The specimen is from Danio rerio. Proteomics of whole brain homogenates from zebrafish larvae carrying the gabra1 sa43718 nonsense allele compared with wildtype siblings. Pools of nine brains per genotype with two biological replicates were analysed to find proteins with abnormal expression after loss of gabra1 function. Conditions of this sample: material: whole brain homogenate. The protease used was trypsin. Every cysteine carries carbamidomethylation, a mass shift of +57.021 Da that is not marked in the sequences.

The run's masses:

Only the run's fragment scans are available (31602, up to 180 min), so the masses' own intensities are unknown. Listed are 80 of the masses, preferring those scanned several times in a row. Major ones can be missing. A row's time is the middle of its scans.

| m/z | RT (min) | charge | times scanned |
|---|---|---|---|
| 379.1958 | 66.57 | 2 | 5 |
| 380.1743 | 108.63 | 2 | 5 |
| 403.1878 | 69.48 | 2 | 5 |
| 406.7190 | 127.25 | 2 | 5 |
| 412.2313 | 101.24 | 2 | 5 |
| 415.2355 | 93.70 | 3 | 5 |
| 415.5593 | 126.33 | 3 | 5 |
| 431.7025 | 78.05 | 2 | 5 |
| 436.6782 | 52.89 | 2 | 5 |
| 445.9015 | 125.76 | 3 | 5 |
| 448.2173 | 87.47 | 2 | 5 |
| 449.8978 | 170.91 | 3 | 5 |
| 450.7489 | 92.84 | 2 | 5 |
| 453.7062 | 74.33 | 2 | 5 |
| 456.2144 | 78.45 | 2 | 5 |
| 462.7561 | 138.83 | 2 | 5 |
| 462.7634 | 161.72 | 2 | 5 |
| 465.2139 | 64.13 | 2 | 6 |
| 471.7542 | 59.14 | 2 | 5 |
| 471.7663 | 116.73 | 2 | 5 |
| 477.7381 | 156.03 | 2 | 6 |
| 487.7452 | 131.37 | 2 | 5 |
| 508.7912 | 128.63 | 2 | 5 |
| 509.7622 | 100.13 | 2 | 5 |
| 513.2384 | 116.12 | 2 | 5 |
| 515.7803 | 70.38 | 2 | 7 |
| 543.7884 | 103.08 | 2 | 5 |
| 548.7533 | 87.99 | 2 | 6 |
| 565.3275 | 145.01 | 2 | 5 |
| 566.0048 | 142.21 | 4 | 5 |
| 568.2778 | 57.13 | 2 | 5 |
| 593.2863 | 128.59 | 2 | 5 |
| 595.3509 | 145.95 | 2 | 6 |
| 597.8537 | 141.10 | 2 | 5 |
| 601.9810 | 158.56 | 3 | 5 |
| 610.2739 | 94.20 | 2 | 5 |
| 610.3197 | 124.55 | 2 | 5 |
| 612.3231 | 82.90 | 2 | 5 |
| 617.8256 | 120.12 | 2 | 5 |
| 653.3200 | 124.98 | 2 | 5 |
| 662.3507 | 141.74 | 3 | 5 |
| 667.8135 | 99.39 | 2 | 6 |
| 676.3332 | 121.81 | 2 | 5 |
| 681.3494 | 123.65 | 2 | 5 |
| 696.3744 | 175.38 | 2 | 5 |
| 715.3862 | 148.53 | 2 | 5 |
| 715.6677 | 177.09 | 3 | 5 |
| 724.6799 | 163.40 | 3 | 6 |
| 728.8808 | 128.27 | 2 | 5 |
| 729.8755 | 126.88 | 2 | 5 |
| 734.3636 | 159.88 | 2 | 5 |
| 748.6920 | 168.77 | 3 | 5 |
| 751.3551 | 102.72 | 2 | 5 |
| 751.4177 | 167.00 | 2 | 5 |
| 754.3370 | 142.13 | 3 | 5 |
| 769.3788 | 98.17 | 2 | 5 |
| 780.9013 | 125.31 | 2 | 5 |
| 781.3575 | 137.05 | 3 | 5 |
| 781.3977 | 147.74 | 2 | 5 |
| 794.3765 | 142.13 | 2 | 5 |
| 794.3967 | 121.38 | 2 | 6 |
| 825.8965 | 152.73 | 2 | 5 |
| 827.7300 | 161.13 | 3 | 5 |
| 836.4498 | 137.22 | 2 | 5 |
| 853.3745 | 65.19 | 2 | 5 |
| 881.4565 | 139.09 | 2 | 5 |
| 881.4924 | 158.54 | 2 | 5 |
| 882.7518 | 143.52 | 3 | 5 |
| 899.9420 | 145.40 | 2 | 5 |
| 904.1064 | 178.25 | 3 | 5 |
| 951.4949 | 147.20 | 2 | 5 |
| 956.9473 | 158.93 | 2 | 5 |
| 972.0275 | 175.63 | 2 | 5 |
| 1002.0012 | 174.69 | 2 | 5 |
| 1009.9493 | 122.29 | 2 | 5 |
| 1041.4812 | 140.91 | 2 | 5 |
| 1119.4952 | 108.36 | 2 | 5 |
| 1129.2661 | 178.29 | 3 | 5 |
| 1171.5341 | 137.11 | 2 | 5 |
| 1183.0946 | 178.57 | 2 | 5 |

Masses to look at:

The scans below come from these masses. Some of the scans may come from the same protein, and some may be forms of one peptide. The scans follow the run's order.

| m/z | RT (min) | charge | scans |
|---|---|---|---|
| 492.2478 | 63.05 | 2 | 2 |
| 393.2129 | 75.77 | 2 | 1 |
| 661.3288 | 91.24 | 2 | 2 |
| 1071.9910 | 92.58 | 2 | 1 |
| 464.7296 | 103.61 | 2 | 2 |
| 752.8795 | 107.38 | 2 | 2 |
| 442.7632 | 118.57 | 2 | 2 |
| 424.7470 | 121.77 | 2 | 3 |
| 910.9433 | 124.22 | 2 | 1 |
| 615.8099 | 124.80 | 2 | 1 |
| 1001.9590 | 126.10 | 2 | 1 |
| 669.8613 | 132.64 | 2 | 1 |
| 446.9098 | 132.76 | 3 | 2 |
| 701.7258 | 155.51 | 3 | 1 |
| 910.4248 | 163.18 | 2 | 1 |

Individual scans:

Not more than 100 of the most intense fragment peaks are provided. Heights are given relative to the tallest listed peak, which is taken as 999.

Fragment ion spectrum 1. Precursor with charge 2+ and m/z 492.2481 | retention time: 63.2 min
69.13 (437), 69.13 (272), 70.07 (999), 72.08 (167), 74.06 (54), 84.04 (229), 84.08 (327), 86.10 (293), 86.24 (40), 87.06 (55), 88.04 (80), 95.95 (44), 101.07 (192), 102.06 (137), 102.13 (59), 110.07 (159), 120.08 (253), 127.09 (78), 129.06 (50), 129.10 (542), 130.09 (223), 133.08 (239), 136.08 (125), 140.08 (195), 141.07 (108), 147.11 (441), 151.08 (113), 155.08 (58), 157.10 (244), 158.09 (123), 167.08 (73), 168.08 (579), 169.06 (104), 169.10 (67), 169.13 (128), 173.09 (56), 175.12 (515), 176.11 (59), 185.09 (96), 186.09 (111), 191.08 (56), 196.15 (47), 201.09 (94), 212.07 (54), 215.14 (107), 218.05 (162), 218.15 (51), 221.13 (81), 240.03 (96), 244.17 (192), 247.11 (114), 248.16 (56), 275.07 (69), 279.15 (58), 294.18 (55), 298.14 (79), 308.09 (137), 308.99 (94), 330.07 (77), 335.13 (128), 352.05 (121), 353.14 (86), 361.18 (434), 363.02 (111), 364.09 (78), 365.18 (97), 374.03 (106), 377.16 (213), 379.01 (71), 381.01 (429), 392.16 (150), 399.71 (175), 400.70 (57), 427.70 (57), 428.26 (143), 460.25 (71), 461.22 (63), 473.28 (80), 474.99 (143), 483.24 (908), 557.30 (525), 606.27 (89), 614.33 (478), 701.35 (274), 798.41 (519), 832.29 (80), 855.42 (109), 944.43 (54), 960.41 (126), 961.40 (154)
Candidate: QGPSGPVGER
P(correct): 99%
Other possibilities: none in contention
Source protein: Collagen, type I, alpha 1b isoform X1 (col1a1b, A0A8M2B227)
Interpreted peaks:
70.07 imm P
483.24 prec-H2O++
168.08 b2-H2O
129.10 internal VG-CO
557.30 y5
798.41 y8
175.12 y1
614.33 y6
361.18 y3
701.35 y7
157.10 internal VG
84.04 imm E-H2O
101.07 a1
399.71 y8++
72.08 imm V
102.06 imm E
158.09 a2
186.09 b2
855.42 y9
169.06 b2-NH3
185.09 internal PS
353.14 b4-NH3
127.09 internal GP-CO
167.08 internal PS-H2O
460.25 y4
279.15 y5++
155.08 internal GP

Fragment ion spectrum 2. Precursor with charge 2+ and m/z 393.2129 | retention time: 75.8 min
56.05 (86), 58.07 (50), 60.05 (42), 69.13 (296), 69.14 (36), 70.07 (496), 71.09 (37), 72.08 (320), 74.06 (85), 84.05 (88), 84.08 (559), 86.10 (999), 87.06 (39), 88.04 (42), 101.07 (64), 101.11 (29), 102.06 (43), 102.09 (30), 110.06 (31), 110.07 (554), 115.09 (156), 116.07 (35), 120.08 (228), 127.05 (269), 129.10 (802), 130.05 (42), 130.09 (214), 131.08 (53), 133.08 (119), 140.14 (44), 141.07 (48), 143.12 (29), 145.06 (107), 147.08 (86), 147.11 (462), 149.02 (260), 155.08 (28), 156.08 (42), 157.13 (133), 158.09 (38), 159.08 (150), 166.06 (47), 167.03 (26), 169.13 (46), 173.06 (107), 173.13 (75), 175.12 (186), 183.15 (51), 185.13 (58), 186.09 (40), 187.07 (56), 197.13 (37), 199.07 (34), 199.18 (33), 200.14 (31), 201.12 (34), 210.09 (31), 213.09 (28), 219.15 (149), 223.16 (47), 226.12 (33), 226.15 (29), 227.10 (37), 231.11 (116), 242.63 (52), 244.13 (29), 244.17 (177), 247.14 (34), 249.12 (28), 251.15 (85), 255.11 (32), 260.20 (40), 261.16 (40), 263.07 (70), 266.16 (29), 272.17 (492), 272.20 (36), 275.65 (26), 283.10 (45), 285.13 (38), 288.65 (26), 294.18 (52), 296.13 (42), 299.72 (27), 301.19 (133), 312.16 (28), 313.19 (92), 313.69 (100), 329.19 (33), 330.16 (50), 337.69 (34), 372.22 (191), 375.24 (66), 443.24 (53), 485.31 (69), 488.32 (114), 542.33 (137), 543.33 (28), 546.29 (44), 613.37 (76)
Candidate: GDAGIAGPK
P(correct): 99%
Other possibilities: none in contention
Source protein: Collagen, type I, alpha 1b isoform X1 (col1a1b, A0A8M2B227)
Interpreted peaks:
86.10 imm L/I
129.10 y1-H2O
84.08 imm K-NH3
70.07 imm P
147.11 y1
130.09 y1-NH3
372.22 y4
244.17 y2
542.33 y6
301.19 y3
145.06 a2
173.06 b2
613.37 y7
485.31 y5
283.10 b4-H2O
88.04 imm D
226.12 internal AGP
226.15 y2-H2O
101.11 imm K

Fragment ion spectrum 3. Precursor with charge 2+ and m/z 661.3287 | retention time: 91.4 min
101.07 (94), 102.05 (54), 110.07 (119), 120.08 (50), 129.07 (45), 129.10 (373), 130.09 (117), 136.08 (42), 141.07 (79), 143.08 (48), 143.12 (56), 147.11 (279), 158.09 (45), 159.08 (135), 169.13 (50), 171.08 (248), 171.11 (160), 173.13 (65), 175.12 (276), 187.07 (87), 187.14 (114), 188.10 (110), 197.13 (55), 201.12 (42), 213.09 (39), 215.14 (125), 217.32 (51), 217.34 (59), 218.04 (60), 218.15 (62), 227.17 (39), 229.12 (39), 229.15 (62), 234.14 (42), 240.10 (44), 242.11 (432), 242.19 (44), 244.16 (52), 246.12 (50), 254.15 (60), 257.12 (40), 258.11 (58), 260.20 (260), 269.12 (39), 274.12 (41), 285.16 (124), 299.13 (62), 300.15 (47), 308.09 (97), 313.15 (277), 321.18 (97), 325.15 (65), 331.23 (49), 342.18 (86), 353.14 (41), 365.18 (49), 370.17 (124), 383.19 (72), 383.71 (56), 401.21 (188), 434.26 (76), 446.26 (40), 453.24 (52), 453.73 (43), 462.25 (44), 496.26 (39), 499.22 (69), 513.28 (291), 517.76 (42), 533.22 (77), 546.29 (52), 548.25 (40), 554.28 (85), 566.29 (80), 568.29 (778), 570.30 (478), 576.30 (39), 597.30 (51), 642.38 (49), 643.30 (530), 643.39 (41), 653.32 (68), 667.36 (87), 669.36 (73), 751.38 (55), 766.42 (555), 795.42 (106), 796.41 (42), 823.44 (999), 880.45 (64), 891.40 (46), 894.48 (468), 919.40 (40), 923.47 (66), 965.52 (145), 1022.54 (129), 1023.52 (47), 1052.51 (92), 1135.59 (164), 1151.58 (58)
Candidate: GEP(ox)GAAGPVGPP(ox)GAR
P(correct): 70%
Other possibilities: something else 30%
Source protein: Collagen, type I, alpha 1b isoform X1 (col1a1b, A0A8M2B227), if the peptide is right
Interpreted peaks:
823.44 y9
568.29 y13++
766.42 y8
570.30 y6
894.48 y10
242.11 internal P(ox)GA
513.28 y5
313.15 internal P(ox)GAA
175.12 y1
1135.59 y13
965.52 y11
159.08 a2
1022.54 y12
370.17 internal P(ox)GAAG
187.07 b2
669.36 y7
499.22 b6
325.15 internal GPP(ox)G
254.15 internal GPV
383.71 y8++
102.05 imm E
158.09 y1-NH3
257.12 internal GAAG

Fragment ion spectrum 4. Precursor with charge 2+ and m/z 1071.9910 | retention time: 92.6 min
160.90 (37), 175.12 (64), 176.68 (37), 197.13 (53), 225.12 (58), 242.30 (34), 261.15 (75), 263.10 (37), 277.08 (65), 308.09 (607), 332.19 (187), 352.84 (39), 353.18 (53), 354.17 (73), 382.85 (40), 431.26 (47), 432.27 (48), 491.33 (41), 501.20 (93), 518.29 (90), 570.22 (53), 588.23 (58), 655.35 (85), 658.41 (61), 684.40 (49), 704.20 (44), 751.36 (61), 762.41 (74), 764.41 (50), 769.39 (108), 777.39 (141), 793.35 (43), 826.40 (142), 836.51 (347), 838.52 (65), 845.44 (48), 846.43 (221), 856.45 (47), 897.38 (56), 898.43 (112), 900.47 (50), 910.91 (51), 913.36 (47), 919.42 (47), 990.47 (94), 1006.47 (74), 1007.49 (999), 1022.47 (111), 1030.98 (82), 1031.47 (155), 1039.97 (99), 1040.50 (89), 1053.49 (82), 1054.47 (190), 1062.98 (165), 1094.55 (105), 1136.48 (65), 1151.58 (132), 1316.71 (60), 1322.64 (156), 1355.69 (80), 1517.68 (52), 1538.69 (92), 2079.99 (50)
Candidate: QLEM(ox)SSEGNGPVENHSVANK
P(correct): 99%
Other possibilities: none in contention
Source protein: Cleavage stimulation factor subunit 3 (cstf3, F1QIB2)
Interpreted peaks:
332.19 y3
1062.98 prec-H2O++
1322.64 y13
1151.58 y11
898.43 y8
769.39 y7
1094.55 y10
501.20 b4-NH3
518.29 y5
655.35 y6
261.15 y2
354.17 b3-NH3
225.12 b2-NH3
588.23 b5-NH3
897.38 b17-H2O++
353.18 b3-H2O
431.26 y4

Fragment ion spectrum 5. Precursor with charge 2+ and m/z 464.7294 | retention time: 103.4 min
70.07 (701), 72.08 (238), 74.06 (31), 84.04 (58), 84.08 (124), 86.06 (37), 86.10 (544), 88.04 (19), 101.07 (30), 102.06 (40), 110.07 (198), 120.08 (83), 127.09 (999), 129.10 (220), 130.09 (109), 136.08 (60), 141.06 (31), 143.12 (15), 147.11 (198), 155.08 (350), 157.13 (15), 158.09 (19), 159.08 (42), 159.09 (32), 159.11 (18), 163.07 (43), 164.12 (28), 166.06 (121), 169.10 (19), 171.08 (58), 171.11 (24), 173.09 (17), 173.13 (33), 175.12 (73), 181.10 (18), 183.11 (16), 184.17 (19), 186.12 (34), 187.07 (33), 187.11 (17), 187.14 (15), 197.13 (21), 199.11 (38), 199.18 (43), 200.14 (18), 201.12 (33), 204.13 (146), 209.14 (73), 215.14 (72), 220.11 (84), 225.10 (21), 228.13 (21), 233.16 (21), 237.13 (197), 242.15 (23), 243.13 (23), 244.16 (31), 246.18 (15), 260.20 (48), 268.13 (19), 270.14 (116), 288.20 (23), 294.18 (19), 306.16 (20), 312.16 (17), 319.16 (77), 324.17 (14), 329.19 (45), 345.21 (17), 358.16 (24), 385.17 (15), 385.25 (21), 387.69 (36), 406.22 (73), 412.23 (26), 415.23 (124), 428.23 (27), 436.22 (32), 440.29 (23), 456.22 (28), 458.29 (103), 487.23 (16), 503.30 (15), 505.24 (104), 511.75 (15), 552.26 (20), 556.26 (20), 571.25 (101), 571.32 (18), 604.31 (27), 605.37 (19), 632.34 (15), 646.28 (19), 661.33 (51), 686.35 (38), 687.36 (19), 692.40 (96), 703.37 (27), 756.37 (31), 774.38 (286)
Candidate: unidentified

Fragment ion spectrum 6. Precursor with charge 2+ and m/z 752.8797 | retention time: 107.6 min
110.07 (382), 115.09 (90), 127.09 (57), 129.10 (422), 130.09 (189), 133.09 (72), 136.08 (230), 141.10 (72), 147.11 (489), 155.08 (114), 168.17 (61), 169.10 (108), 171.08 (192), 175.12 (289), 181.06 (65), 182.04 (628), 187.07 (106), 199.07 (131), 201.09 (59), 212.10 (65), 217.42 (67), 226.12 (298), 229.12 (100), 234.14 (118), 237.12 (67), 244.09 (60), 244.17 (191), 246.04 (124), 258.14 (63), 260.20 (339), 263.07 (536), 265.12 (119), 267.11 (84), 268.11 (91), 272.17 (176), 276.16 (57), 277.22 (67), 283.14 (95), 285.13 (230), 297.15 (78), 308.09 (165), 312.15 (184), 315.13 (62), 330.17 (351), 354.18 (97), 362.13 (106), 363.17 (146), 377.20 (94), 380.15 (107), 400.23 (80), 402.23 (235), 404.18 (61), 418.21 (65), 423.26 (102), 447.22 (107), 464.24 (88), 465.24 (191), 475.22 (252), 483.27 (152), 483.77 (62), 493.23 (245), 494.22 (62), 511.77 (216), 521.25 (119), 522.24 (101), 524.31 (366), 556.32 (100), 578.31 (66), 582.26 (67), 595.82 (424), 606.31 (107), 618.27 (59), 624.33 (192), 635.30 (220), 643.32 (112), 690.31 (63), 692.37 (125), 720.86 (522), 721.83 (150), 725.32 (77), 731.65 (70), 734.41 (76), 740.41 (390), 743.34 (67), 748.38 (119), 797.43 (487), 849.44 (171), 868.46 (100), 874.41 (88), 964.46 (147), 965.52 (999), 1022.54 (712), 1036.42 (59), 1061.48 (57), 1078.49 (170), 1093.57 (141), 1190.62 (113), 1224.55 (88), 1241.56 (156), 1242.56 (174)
Candidate: GEAGPAGPAGPSGPAGVR
P(correct): 99%
Other possibilities: none in contention
Source protein: Collagen, type I, alpha 1b isoform X1 (col1a1b, A0A8M2B227)
Interpreted peaks:
965.52 y11
1022.54 y12
797.43 y9
595.82 y14++
740.41 y8
226.12 internal AGP
175.12 y1
511.77 y12++
624.33 y15++
1093.57 y13
1190.62 y14
187.07 b2
522.24 b7-H2O
556.32 y6
868.46 y10
283.14 internal GPAG
297.15 internal AGPA
690.31 b9-H2O
315.13 b4

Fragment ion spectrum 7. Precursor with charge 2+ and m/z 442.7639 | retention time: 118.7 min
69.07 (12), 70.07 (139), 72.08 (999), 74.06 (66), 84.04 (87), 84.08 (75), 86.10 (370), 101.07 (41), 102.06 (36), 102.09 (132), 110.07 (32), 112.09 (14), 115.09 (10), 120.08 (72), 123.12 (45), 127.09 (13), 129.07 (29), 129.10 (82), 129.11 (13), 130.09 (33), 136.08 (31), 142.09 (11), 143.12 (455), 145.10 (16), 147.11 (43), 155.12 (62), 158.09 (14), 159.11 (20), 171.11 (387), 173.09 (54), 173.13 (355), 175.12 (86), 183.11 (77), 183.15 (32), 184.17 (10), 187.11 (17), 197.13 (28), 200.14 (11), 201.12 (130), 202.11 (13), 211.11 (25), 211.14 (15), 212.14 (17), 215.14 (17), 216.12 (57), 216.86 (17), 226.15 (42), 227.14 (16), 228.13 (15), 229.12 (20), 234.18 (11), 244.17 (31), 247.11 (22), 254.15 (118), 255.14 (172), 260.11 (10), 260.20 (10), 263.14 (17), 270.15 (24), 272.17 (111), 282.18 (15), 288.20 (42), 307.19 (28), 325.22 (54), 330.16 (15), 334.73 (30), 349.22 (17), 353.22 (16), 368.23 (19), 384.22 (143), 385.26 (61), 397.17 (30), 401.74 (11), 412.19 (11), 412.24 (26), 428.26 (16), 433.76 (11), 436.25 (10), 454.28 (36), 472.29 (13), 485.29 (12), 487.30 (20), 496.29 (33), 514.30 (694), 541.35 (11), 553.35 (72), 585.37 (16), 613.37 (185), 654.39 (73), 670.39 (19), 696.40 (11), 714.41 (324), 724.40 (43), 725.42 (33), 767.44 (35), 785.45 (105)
Candidate: VATLDLPR
P(correct): 99%
Other possibilities: none in contention
Source protein: Collagen, type V, alpha 3b isoform X1 (col5a3b, A0A8M6Z682)
Interpreted peaks:
72.08 imm V
143.12 a2
171.11 b2
86.10 imm L/I
714.41 y6
255.14 y2-NH3
384.22 y7-H2O++
70.07 imm P
201.12 internal LD-CO
254.15 b3-H2O
272.17 y2
785.45 y7
175.12 y1
74.06 imm T
385.26 y3
173.09 internal AT
767.44 y7-H2O
183.15 internal LP-CO
244.17 a3
197.13 internal TL-H2O
307.19 y5++
229.12 internal LD
368.23 y3-NH3
215.14 internal TL
145.10 internal AT-CO
211.14 internal LP
330.16 internal TLD
158.09 y1-NH3
112.09 imm R-NH3
696.40 y6-H2O
433.76 prec-H2O++

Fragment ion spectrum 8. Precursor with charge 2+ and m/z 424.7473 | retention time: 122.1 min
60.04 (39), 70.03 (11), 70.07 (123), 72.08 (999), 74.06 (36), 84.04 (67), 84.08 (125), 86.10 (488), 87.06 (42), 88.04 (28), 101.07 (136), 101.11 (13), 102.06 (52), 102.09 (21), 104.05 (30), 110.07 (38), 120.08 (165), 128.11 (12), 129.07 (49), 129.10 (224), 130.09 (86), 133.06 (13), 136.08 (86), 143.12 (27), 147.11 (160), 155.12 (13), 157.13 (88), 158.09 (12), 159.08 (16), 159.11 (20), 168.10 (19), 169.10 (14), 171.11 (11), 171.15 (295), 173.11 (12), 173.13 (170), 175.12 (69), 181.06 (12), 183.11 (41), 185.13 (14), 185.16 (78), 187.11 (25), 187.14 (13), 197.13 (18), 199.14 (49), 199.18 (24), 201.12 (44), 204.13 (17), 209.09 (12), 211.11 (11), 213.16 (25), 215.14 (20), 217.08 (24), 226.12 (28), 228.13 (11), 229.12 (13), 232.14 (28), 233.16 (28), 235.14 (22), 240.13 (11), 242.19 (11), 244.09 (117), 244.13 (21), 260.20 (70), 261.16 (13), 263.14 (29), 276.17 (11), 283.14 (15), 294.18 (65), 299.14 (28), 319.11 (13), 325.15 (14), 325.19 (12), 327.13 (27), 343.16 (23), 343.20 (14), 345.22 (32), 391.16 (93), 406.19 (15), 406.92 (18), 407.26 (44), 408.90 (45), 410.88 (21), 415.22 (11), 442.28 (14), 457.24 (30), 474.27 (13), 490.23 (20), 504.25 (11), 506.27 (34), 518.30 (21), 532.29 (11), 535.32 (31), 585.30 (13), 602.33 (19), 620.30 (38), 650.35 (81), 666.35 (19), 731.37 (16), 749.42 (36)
Candidate: VVDQFLK
P(correct): 99%
Other possibilities: none in contention
Source protein: Serine (Or cysteine) proteinase inhibitor, clade A (Alpha-1 antiproteinase, antitrypsin), member 1, like precursor (serpina1l, A0A8N7V0N1)
Interpreted peaks:
72.08 imm V
86.10 imm L/I
171.15 a2
129.10 y1-H2O
120.08 imm F
147.11 y1
101.07 imm Q
84.08 imm K-NH3
244.09 internal DQ
391.16 internal DQF
130.09 y1-NH3
650.35 y5
260.20 y2
84.04 imm Q-NH3
199.14 b2
407.26 y3
749.42 y6
535.32 y4
88.04 imm D
233.16 internal FL-CO
343.16 internal VDQ
518.30 y4-NH3
101.11 imm K
261.16 internal FL
242.19 y2-H2O

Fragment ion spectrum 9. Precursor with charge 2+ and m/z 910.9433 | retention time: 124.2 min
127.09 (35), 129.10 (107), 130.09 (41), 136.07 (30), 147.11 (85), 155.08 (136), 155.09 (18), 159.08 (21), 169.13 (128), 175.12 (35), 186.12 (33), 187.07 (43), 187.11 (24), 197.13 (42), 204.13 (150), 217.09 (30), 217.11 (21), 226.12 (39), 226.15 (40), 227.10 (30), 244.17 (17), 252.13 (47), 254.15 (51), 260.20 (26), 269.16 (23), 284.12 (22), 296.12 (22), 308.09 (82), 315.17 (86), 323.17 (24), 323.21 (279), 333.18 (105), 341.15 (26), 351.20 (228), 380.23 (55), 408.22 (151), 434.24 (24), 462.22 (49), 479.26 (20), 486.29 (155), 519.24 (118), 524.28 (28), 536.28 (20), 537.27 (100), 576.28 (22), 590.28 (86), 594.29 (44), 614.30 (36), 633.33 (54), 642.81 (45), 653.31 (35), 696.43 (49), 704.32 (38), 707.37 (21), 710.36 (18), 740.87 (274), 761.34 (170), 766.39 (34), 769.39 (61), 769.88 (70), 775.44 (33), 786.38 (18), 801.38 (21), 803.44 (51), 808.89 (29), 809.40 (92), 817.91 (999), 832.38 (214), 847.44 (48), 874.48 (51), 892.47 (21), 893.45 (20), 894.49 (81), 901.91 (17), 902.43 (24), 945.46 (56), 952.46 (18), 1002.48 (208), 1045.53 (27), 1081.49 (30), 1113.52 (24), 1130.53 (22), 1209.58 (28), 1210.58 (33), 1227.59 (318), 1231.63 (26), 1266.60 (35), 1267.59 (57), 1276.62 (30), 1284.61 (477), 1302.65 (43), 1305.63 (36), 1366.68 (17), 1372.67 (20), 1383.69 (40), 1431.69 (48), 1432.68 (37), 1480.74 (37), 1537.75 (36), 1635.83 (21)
Candidate: GEPGPVGPQGLAGNAGEEGK
P(correct): 99%
Other possibilities: none in contention
Source protein: Collagen, type I, alpha 1b isoform X1 (col1a1b, A0A8M2B227)
Interpreted peaks:
817.91 y18++
1284.61 y14
1227.59 y13
740.87 y16++
351.20 internal PGPV
832.38 y9
1002.48 y11
761.34 y8
408.22 internal PGPVG
204.13 y2
155.08 internal PG
169.13 internal PV-CO
519.24 y5
129.10 y1-H2O
333.18 y3
537.27 b6
809.40 y18-NH3++
315.17 y3-H2O
590.28 y6
147.11 y1
769.88 y17++ 13C
769.39 y17++
1267.59 y14-NH3
945.46 y10
254.15 internal GPV
462.22 y4
252.13 internal PGP
642.81 y14++
594.29 b7
187.07 b2
1302.65 b15
197.13 internal PV
130.09 y1-NH3
1383.69 y15
226.12 internal PQ
704.32 y7
1480.74 y16
1537.75 y17
614.30 y13++
127.09 internal PG-CO
1266.60 y14-H2O
1210.58 y13-NH3
186.12 y2-H2O
227.10 internal EP
808.89 y18-H2O++
1209.58 y13-H2O
524.28 internal PQGLAG
341.15 b4
187.11 y2-NH3
902.43 prec-NH3++
1113.52 y12-NH3
284.12 b3
576.28 b7-H2O
159.08 a2
801.38 b9-H2O
536.28 internal PVGPQG
479.26 internal PVGPQ

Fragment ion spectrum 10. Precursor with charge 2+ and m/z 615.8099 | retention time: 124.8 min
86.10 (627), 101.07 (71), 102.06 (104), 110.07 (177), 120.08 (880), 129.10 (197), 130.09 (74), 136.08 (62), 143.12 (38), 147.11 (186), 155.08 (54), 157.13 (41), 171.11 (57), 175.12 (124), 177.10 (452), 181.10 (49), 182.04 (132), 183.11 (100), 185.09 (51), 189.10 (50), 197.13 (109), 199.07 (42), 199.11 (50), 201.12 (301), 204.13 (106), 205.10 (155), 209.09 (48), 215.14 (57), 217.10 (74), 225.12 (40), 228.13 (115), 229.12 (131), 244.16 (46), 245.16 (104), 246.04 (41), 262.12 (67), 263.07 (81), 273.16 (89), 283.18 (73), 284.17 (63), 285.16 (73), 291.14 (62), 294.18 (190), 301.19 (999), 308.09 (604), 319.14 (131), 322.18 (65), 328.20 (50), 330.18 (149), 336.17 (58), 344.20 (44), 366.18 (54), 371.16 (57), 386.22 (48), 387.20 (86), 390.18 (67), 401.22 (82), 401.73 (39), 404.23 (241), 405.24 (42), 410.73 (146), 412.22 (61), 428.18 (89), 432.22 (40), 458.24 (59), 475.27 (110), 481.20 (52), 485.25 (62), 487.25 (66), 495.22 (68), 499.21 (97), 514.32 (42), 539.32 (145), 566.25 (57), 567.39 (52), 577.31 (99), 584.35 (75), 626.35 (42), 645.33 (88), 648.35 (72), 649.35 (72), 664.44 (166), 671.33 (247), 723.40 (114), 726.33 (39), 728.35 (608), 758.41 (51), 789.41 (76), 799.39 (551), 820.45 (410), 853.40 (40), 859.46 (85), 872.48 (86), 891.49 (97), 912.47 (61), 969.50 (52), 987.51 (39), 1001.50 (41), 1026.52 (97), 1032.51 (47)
Candidate: GFGGLAGPSGEPGK
P(correct): 99%
Other possibilities: none in contention
Source protein: Collagen, type I, alpha 1b isoform X1 (col1a1b, A0A8M2B227)
Interpreted peaks:
301.19 y3
120.08 imm F
86.10 imm L/I
728.35 y8
799.39 y9
177.10 a2
671.33 y7
404.23 a5
129.10 y1-H2O
147.11 y1
205.10 b2
319.14 b4
228.13 internal GGL
204.13 y2
102.06 imm E
1026.52 y12
130.09 y1-NH3
283.18 y3-H2O
262.12 b3
487.25 y5
291.14 a4
485.25 y11++
912.47 y10
412.22 y4-H2O
336.17 y7++
171.11 internal GL
371.16 internal PSGE
155.08 internal GP
969.50 y11
185.09 internal PS
432.22 b5
143.12 internal GL-CO

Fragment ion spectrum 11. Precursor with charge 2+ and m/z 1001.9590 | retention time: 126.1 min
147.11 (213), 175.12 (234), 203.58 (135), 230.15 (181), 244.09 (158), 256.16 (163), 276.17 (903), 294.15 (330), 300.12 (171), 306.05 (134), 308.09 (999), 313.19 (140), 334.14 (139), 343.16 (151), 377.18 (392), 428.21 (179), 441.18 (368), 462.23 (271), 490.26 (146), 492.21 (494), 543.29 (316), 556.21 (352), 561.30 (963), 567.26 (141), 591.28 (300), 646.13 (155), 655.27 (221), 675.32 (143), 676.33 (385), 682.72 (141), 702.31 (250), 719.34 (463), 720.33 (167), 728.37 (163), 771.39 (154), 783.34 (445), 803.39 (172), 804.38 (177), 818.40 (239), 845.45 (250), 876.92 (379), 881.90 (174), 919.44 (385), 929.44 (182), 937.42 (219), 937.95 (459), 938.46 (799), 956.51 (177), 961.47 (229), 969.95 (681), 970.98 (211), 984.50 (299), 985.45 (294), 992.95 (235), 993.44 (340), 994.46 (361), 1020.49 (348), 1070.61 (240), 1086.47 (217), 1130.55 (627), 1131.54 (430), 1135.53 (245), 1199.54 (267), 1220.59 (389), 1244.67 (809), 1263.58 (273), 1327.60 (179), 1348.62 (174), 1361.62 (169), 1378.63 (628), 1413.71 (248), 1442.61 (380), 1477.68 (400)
Candidate: ADFKVDQDTTVQVDM(ox)M(ox)K
P(correct): 99%
Other possibilities: none in contention
Source protein: Serine (Or cysteine) proteinase inhibitor, clade A (Alpha-1 antiproteinase, antitrypsin), member 1, like precursor (serpina1l, A0A8N7V0N1)
Interpreted peaks:
561.30 b5
969.95 prec-CH4SO++
492.21 y4-CH4SO
719.34 y6-CH4SO
783.34 y6
1477.68 y13-CH4SO
377.18 y3-CH4SO
1220.59 b11
676.33 b6
1442.61 y12
441.18 y3
556.21 y4
993.44 prec-NH3++
294.15 y2
543.29 b5-H2O
591.28 y5-CH4SO
1263.58 y11-CH4SO
462.23 b4
1199.54 y10
1135.53 y10-CH4SO
818.40 y7-CH4SO
992.95 prec-H2O++
655.27 y5
147.11 y1
230.15 y2-CH4SO
1327.60 y11
804.38 b7
1348.62 b12
343.16 internal VDQ
490.26 internal DFKV
334.14 b3

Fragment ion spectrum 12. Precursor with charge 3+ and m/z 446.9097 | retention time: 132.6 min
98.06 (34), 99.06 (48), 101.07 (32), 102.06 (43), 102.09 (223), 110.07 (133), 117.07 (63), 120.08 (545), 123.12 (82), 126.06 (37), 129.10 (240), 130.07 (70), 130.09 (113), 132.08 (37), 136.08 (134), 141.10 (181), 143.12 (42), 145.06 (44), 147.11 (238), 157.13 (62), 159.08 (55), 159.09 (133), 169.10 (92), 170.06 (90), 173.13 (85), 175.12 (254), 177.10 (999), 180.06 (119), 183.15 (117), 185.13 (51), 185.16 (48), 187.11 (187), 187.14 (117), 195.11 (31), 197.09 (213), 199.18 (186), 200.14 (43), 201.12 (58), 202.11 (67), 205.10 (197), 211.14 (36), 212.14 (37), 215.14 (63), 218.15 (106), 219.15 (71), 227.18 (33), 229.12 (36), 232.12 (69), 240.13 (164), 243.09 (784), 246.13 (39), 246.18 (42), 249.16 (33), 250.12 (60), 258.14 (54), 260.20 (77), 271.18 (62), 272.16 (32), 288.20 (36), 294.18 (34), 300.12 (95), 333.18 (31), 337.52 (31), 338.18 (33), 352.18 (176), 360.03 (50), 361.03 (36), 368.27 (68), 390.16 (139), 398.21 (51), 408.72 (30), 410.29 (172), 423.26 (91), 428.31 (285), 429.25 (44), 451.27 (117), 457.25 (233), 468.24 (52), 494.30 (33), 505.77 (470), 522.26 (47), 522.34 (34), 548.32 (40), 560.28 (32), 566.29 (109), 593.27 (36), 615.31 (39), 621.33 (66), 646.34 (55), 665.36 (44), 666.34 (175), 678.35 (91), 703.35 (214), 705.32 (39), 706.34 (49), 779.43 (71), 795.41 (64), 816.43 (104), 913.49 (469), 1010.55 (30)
Candidate: GSIAPPIHDIYR
P(correct): 99%
Other possibilities: none in contention
Source protein: Cleavage stimulation factor subunit 3 (cstf3, F1QIB2)
Interpreted peaks:
505.77 y8++
913.49 y7
175.12 y1
457.25 y7++
703.35 y5
352.18 y5++
240.13 b3-H2O
136.08 imm Y
110.07 imm H
451.27 y3
566.29 y4
816.43 y6
117.07 a2
258.14 b3
145.06 b2
338.18 y2
560.28 internal PPIHD
272.16 internal SIA
408.72 y6++
1010.55 y8

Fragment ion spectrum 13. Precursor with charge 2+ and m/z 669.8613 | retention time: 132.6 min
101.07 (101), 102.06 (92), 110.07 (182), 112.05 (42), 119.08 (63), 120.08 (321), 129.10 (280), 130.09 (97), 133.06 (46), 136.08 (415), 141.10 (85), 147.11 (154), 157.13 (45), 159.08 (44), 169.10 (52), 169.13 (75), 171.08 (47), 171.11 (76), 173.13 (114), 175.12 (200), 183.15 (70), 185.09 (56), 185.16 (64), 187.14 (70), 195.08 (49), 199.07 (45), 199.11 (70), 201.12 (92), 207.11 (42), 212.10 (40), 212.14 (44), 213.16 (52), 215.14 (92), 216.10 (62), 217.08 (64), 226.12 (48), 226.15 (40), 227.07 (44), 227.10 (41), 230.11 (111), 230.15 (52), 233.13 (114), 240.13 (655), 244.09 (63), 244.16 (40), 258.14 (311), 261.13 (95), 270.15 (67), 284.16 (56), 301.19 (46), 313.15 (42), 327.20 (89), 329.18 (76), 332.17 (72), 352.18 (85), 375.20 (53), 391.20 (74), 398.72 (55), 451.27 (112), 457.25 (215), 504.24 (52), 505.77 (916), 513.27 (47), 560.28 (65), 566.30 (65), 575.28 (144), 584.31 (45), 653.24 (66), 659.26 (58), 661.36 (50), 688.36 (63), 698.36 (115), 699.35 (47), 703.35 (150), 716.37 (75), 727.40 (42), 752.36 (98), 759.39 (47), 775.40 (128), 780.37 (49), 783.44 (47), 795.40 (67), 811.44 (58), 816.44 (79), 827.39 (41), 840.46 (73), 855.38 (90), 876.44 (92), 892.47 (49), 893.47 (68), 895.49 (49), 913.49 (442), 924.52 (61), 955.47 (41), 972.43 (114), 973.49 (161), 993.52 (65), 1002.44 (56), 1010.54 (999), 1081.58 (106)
The same neutral mass as scan 12, at another charge and at about the same time. Shared peaks include that scan's y3, y4, y5, y6, y7, y7++, y8 and y8++.
Candidate: GSIAPPIHDIYR
P(correct): 99%
Other possibilities: none in contention
Source protein: Cleavage stimulation factor subunit 3 (cstf3, F1QIB2)
Interpreted peaks:
1010.54 y8
505.77 y8++
240.13 b3-H2O
913.49 y7
136.08 imm Y
258.14 b3
457.25 y7++
175.12 y1
110.07 imm H
703.35 y5
173.13 internal SI-CO
451.27 y3
1081.58 y9
201.12 internal SI
141.10 internal AP-CO
816.44 y6
329.18 b4
560.28 internal PPIHD
993.52 y8-NH3
566.30 y4
169.10 internal AP
230.15 a3
895.49 y7-H2O
301.19 a4

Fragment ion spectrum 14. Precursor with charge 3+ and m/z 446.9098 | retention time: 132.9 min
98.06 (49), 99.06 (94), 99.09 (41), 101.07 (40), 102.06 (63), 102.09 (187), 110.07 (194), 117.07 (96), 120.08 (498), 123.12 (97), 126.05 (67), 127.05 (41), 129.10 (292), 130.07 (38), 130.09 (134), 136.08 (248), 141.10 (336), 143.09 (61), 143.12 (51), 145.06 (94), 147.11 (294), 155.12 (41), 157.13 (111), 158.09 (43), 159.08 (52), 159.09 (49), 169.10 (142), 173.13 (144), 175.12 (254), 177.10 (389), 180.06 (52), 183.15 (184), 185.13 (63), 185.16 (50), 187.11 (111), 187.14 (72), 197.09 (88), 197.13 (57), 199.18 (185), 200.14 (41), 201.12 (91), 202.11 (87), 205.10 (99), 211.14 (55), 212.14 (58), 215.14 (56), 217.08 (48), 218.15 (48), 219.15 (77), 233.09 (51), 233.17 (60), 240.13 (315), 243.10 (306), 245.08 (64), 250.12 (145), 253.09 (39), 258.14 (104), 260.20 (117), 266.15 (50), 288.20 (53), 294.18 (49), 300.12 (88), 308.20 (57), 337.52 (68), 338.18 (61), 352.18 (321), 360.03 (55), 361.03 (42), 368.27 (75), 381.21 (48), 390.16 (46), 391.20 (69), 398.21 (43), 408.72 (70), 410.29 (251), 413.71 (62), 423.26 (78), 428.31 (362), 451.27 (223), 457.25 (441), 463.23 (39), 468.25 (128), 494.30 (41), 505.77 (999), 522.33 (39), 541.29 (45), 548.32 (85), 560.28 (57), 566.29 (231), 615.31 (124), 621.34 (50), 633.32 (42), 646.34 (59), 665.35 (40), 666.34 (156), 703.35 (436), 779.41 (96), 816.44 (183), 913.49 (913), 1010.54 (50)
The same precursor as scan 12 and at about the same time. Shared peaks include scan 12's y5, y5++, y6, y6++, y7, y7++, y8 and y8++.
Candidate: GSIAPPIHDIYR
P(correct): 99%
Other possibilities: none in contention
Source protein: Cleavage stimulation factor subunit 3 (cstf3, F1QIB2)
Interpreted peaks:
505.77 y8++
913.49 y7
457.25 y7++
703.35 y5
141.10 internal AP-CO
352.18 y5++
240.13 b3-H2O
175.12 y1
136.08 imm Y
566.29 y4
451.27 y3
110.07 imm H
183.15 internal PI-CO
816.44 y6
173.13 internal SI-CO
169.10 internal AP
157.13 internal IA-CO
258.14 b3
117.07 a2
145.06 b2
201.12 internal SI
408.72 y6++
185.13 internal IA
338.18 y2
308.20 internal PPI
560.28 internal PPIHD
211.14 internal PI
266.15 internal APP
1010.54 y8
541.29 y9++
158.09 y1-NH3
127.05 b2-H2O
253.09 internal HD
463.23 internal PIHD

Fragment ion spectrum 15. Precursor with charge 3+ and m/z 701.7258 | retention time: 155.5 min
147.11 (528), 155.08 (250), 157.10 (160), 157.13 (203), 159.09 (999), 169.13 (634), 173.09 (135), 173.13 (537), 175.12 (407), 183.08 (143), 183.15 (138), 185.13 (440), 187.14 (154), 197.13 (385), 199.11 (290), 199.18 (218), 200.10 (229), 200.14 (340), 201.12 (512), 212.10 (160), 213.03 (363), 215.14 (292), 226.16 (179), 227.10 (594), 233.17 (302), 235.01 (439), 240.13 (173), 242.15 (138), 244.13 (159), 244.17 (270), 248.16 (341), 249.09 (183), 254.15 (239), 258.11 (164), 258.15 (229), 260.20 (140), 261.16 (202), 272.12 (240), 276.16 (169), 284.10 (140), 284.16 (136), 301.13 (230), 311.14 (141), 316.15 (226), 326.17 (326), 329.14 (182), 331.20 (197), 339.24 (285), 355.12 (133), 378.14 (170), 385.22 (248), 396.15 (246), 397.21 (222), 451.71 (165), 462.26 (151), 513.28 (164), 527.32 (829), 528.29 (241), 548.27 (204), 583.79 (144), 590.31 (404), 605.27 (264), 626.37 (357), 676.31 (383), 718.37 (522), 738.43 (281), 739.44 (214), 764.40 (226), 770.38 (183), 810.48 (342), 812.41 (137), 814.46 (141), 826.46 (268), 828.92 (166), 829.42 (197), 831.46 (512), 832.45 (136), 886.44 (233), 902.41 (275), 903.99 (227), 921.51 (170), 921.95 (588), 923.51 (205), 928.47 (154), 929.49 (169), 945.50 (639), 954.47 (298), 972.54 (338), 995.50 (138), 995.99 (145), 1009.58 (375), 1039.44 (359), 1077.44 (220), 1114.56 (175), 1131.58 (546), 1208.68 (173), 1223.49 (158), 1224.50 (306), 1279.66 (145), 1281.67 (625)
Candidate: LGPVISAQEAQAQAILQHTK
P(correct): 90%
Other possibilities: none in contention
Source protein: Collagen, type V, alpha 3b isoform X1 (col5a3b, A0A8M6Z682)
Interpreted peaks:
147.11 y1
1009.58 y9
626.37 y5
810.48 y7
248.16 y2
385.22 y3
1208.68 y11
921.51 y8-NH3
513.28 y4

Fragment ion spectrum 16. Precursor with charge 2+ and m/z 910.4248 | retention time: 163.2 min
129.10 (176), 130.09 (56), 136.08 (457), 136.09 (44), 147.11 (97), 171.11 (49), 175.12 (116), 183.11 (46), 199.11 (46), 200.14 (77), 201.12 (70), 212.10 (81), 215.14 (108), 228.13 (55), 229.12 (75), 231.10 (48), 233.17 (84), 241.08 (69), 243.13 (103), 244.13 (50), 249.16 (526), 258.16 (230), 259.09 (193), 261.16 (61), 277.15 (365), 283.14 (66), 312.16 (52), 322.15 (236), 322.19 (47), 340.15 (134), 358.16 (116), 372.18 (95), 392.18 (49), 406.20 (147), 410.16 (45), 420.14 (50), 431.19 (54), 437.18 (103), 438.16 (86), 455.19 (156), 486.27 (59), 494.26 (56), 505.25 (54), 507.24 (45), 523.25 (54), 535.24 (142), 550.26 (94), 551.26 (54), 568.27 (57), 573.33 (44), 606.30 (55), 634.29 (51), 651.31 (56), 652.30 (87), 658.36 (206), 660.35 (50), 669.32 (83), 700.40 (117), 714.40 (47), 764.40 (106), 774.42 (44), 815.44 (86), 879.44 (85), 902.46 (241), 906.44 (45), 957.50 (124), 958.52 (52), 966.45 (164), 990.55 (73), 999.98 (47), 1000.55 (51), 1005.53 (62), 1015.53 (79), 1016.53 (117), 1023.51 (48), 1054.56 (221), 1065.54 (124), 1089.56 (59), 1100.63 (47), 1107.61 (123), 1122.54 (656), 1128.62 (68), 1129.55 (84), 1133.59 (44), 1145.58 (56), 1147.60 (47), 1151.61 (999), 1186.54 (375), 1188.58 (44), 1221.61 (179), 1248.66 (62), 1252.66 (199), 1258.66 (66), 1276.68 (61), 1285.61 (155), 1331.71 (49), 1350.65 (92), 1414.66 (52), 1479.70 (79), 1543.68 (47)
Candidate: YLEEVGYSDTILDM(ox)R
P(correct): 98%
Other possibilities: none in contention
Source protein: Striatin-4 (strn4, A0A8M9PC77)
Interpreted peaks:
1122.54 y10-CH4SO
249.16 a2
136.08 imm Y
1186.54 y10
277.15 b2
902.46 y8-CH4SO
322.15 y2
258.16 y2-CH4SO
1221.61 y11-CH4SO
966.45 y8
1285.61 y11
406.20 b3
535.24 b4
340.15 internal EEV-H2O
700.40 y6-CH4SO
175.12 y1
358.16 internal EEV
764.40 y6
437.18 y3
372.18 internal LEE
550.26 y4
1350.65 y12-CH4SO
879.44 y7
1479.70 y13-CH4SO
486.27 y4-CH4SO
1414.66 y12
1543.68 y13
507.24 a4
Apparently also in the isolation window: DGPNALTPPPTTPEWVK (2+), giving y1 147.11, b5 455.19, b6 568.27, y5 658.36, b7 669.32, y8 957.50, y9 1054.56, y10 1151.61, y11 1252.66

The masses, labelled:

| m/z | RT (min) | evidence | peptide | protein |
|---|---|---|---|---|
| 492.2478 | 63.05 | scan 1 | QGPSGPVGER | col1a1b |
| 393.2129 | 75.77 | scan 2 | GDAGIAGPK | col1a1b |
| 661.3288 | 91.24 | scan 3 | GEP(ox)GAAGPVGPP(ox)GAR (uncertain) | col1a1b, if the peptide is right |
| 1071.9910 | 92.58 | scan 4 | QLEM(ox)SSEGNGPVENHSVANK | cstf3 |
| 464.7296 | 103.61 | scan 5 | no label | - |
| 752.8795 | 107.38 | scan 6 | GEAGPAGPAGPSGPAGVR | col1a1b |
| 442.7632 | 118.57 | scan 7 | VATLDLPR | col5a3b |
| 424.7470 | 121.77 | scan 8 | VVDQFLK | serpina1l |
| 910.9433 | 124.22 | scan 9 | GEPGPVGPQGLAGNAGEEGK | col1a1b |
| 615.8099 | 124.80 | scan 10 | GFGGLAGPSGEPGK | col1a1b |
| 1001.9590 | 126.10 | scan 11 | ADFKVDQDTTVQVDM(ox)M(ox)K | serpina1l |
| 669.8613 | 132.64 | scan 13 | GSIAPPIHDIYR | cstf3 |
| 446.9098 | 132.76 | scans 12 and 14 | GSIAPPIHDIYR | cstf3 |
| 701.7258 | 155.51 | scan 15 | LGPVISAQEAQAQAILQHTK | col5a3b |
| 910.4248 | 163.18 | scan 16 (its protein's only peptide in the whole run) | YLEEVGYSDTILDM(ox)R | strn4 (rests on one peptide) |

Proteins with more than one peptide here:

- Scans 1, 2, 6, 9 and 10: 5 peptides of Collagen, type I, alpha 1b isoform X1 (col1a1b, A0A8M2B227). These scans cover residues 264-272, 435-454, 957-980 and 1053-1070 of its 1448 residues. Scan 3 may belong here too.
- Scans 4, 12, 13 and 14: 2 peptides of Cleavage stimulation factor subunit 3 (cstf3, F1QIB2). These scans cover residues 662-681 and 697-708 of its 716 residues.
- Scans 7 and 15: 2 peptides of Collagen, type V, alpha 3b isoform X1 (col5a3b, A0A8M6Z682). These scans cover residues 177-184 and 413-432 of its 1724 residues.
- Scans 8 and 11: 2 peptides of Serine (Or cysteine) proteinase inhibitor, clade A (Alpha-1 antiproteinase, antitrypsin), member 1, like precursor (serpina1l, A0A8N7V0N1). These scans cover residues 166-172 and 246-262 of its 433 residues.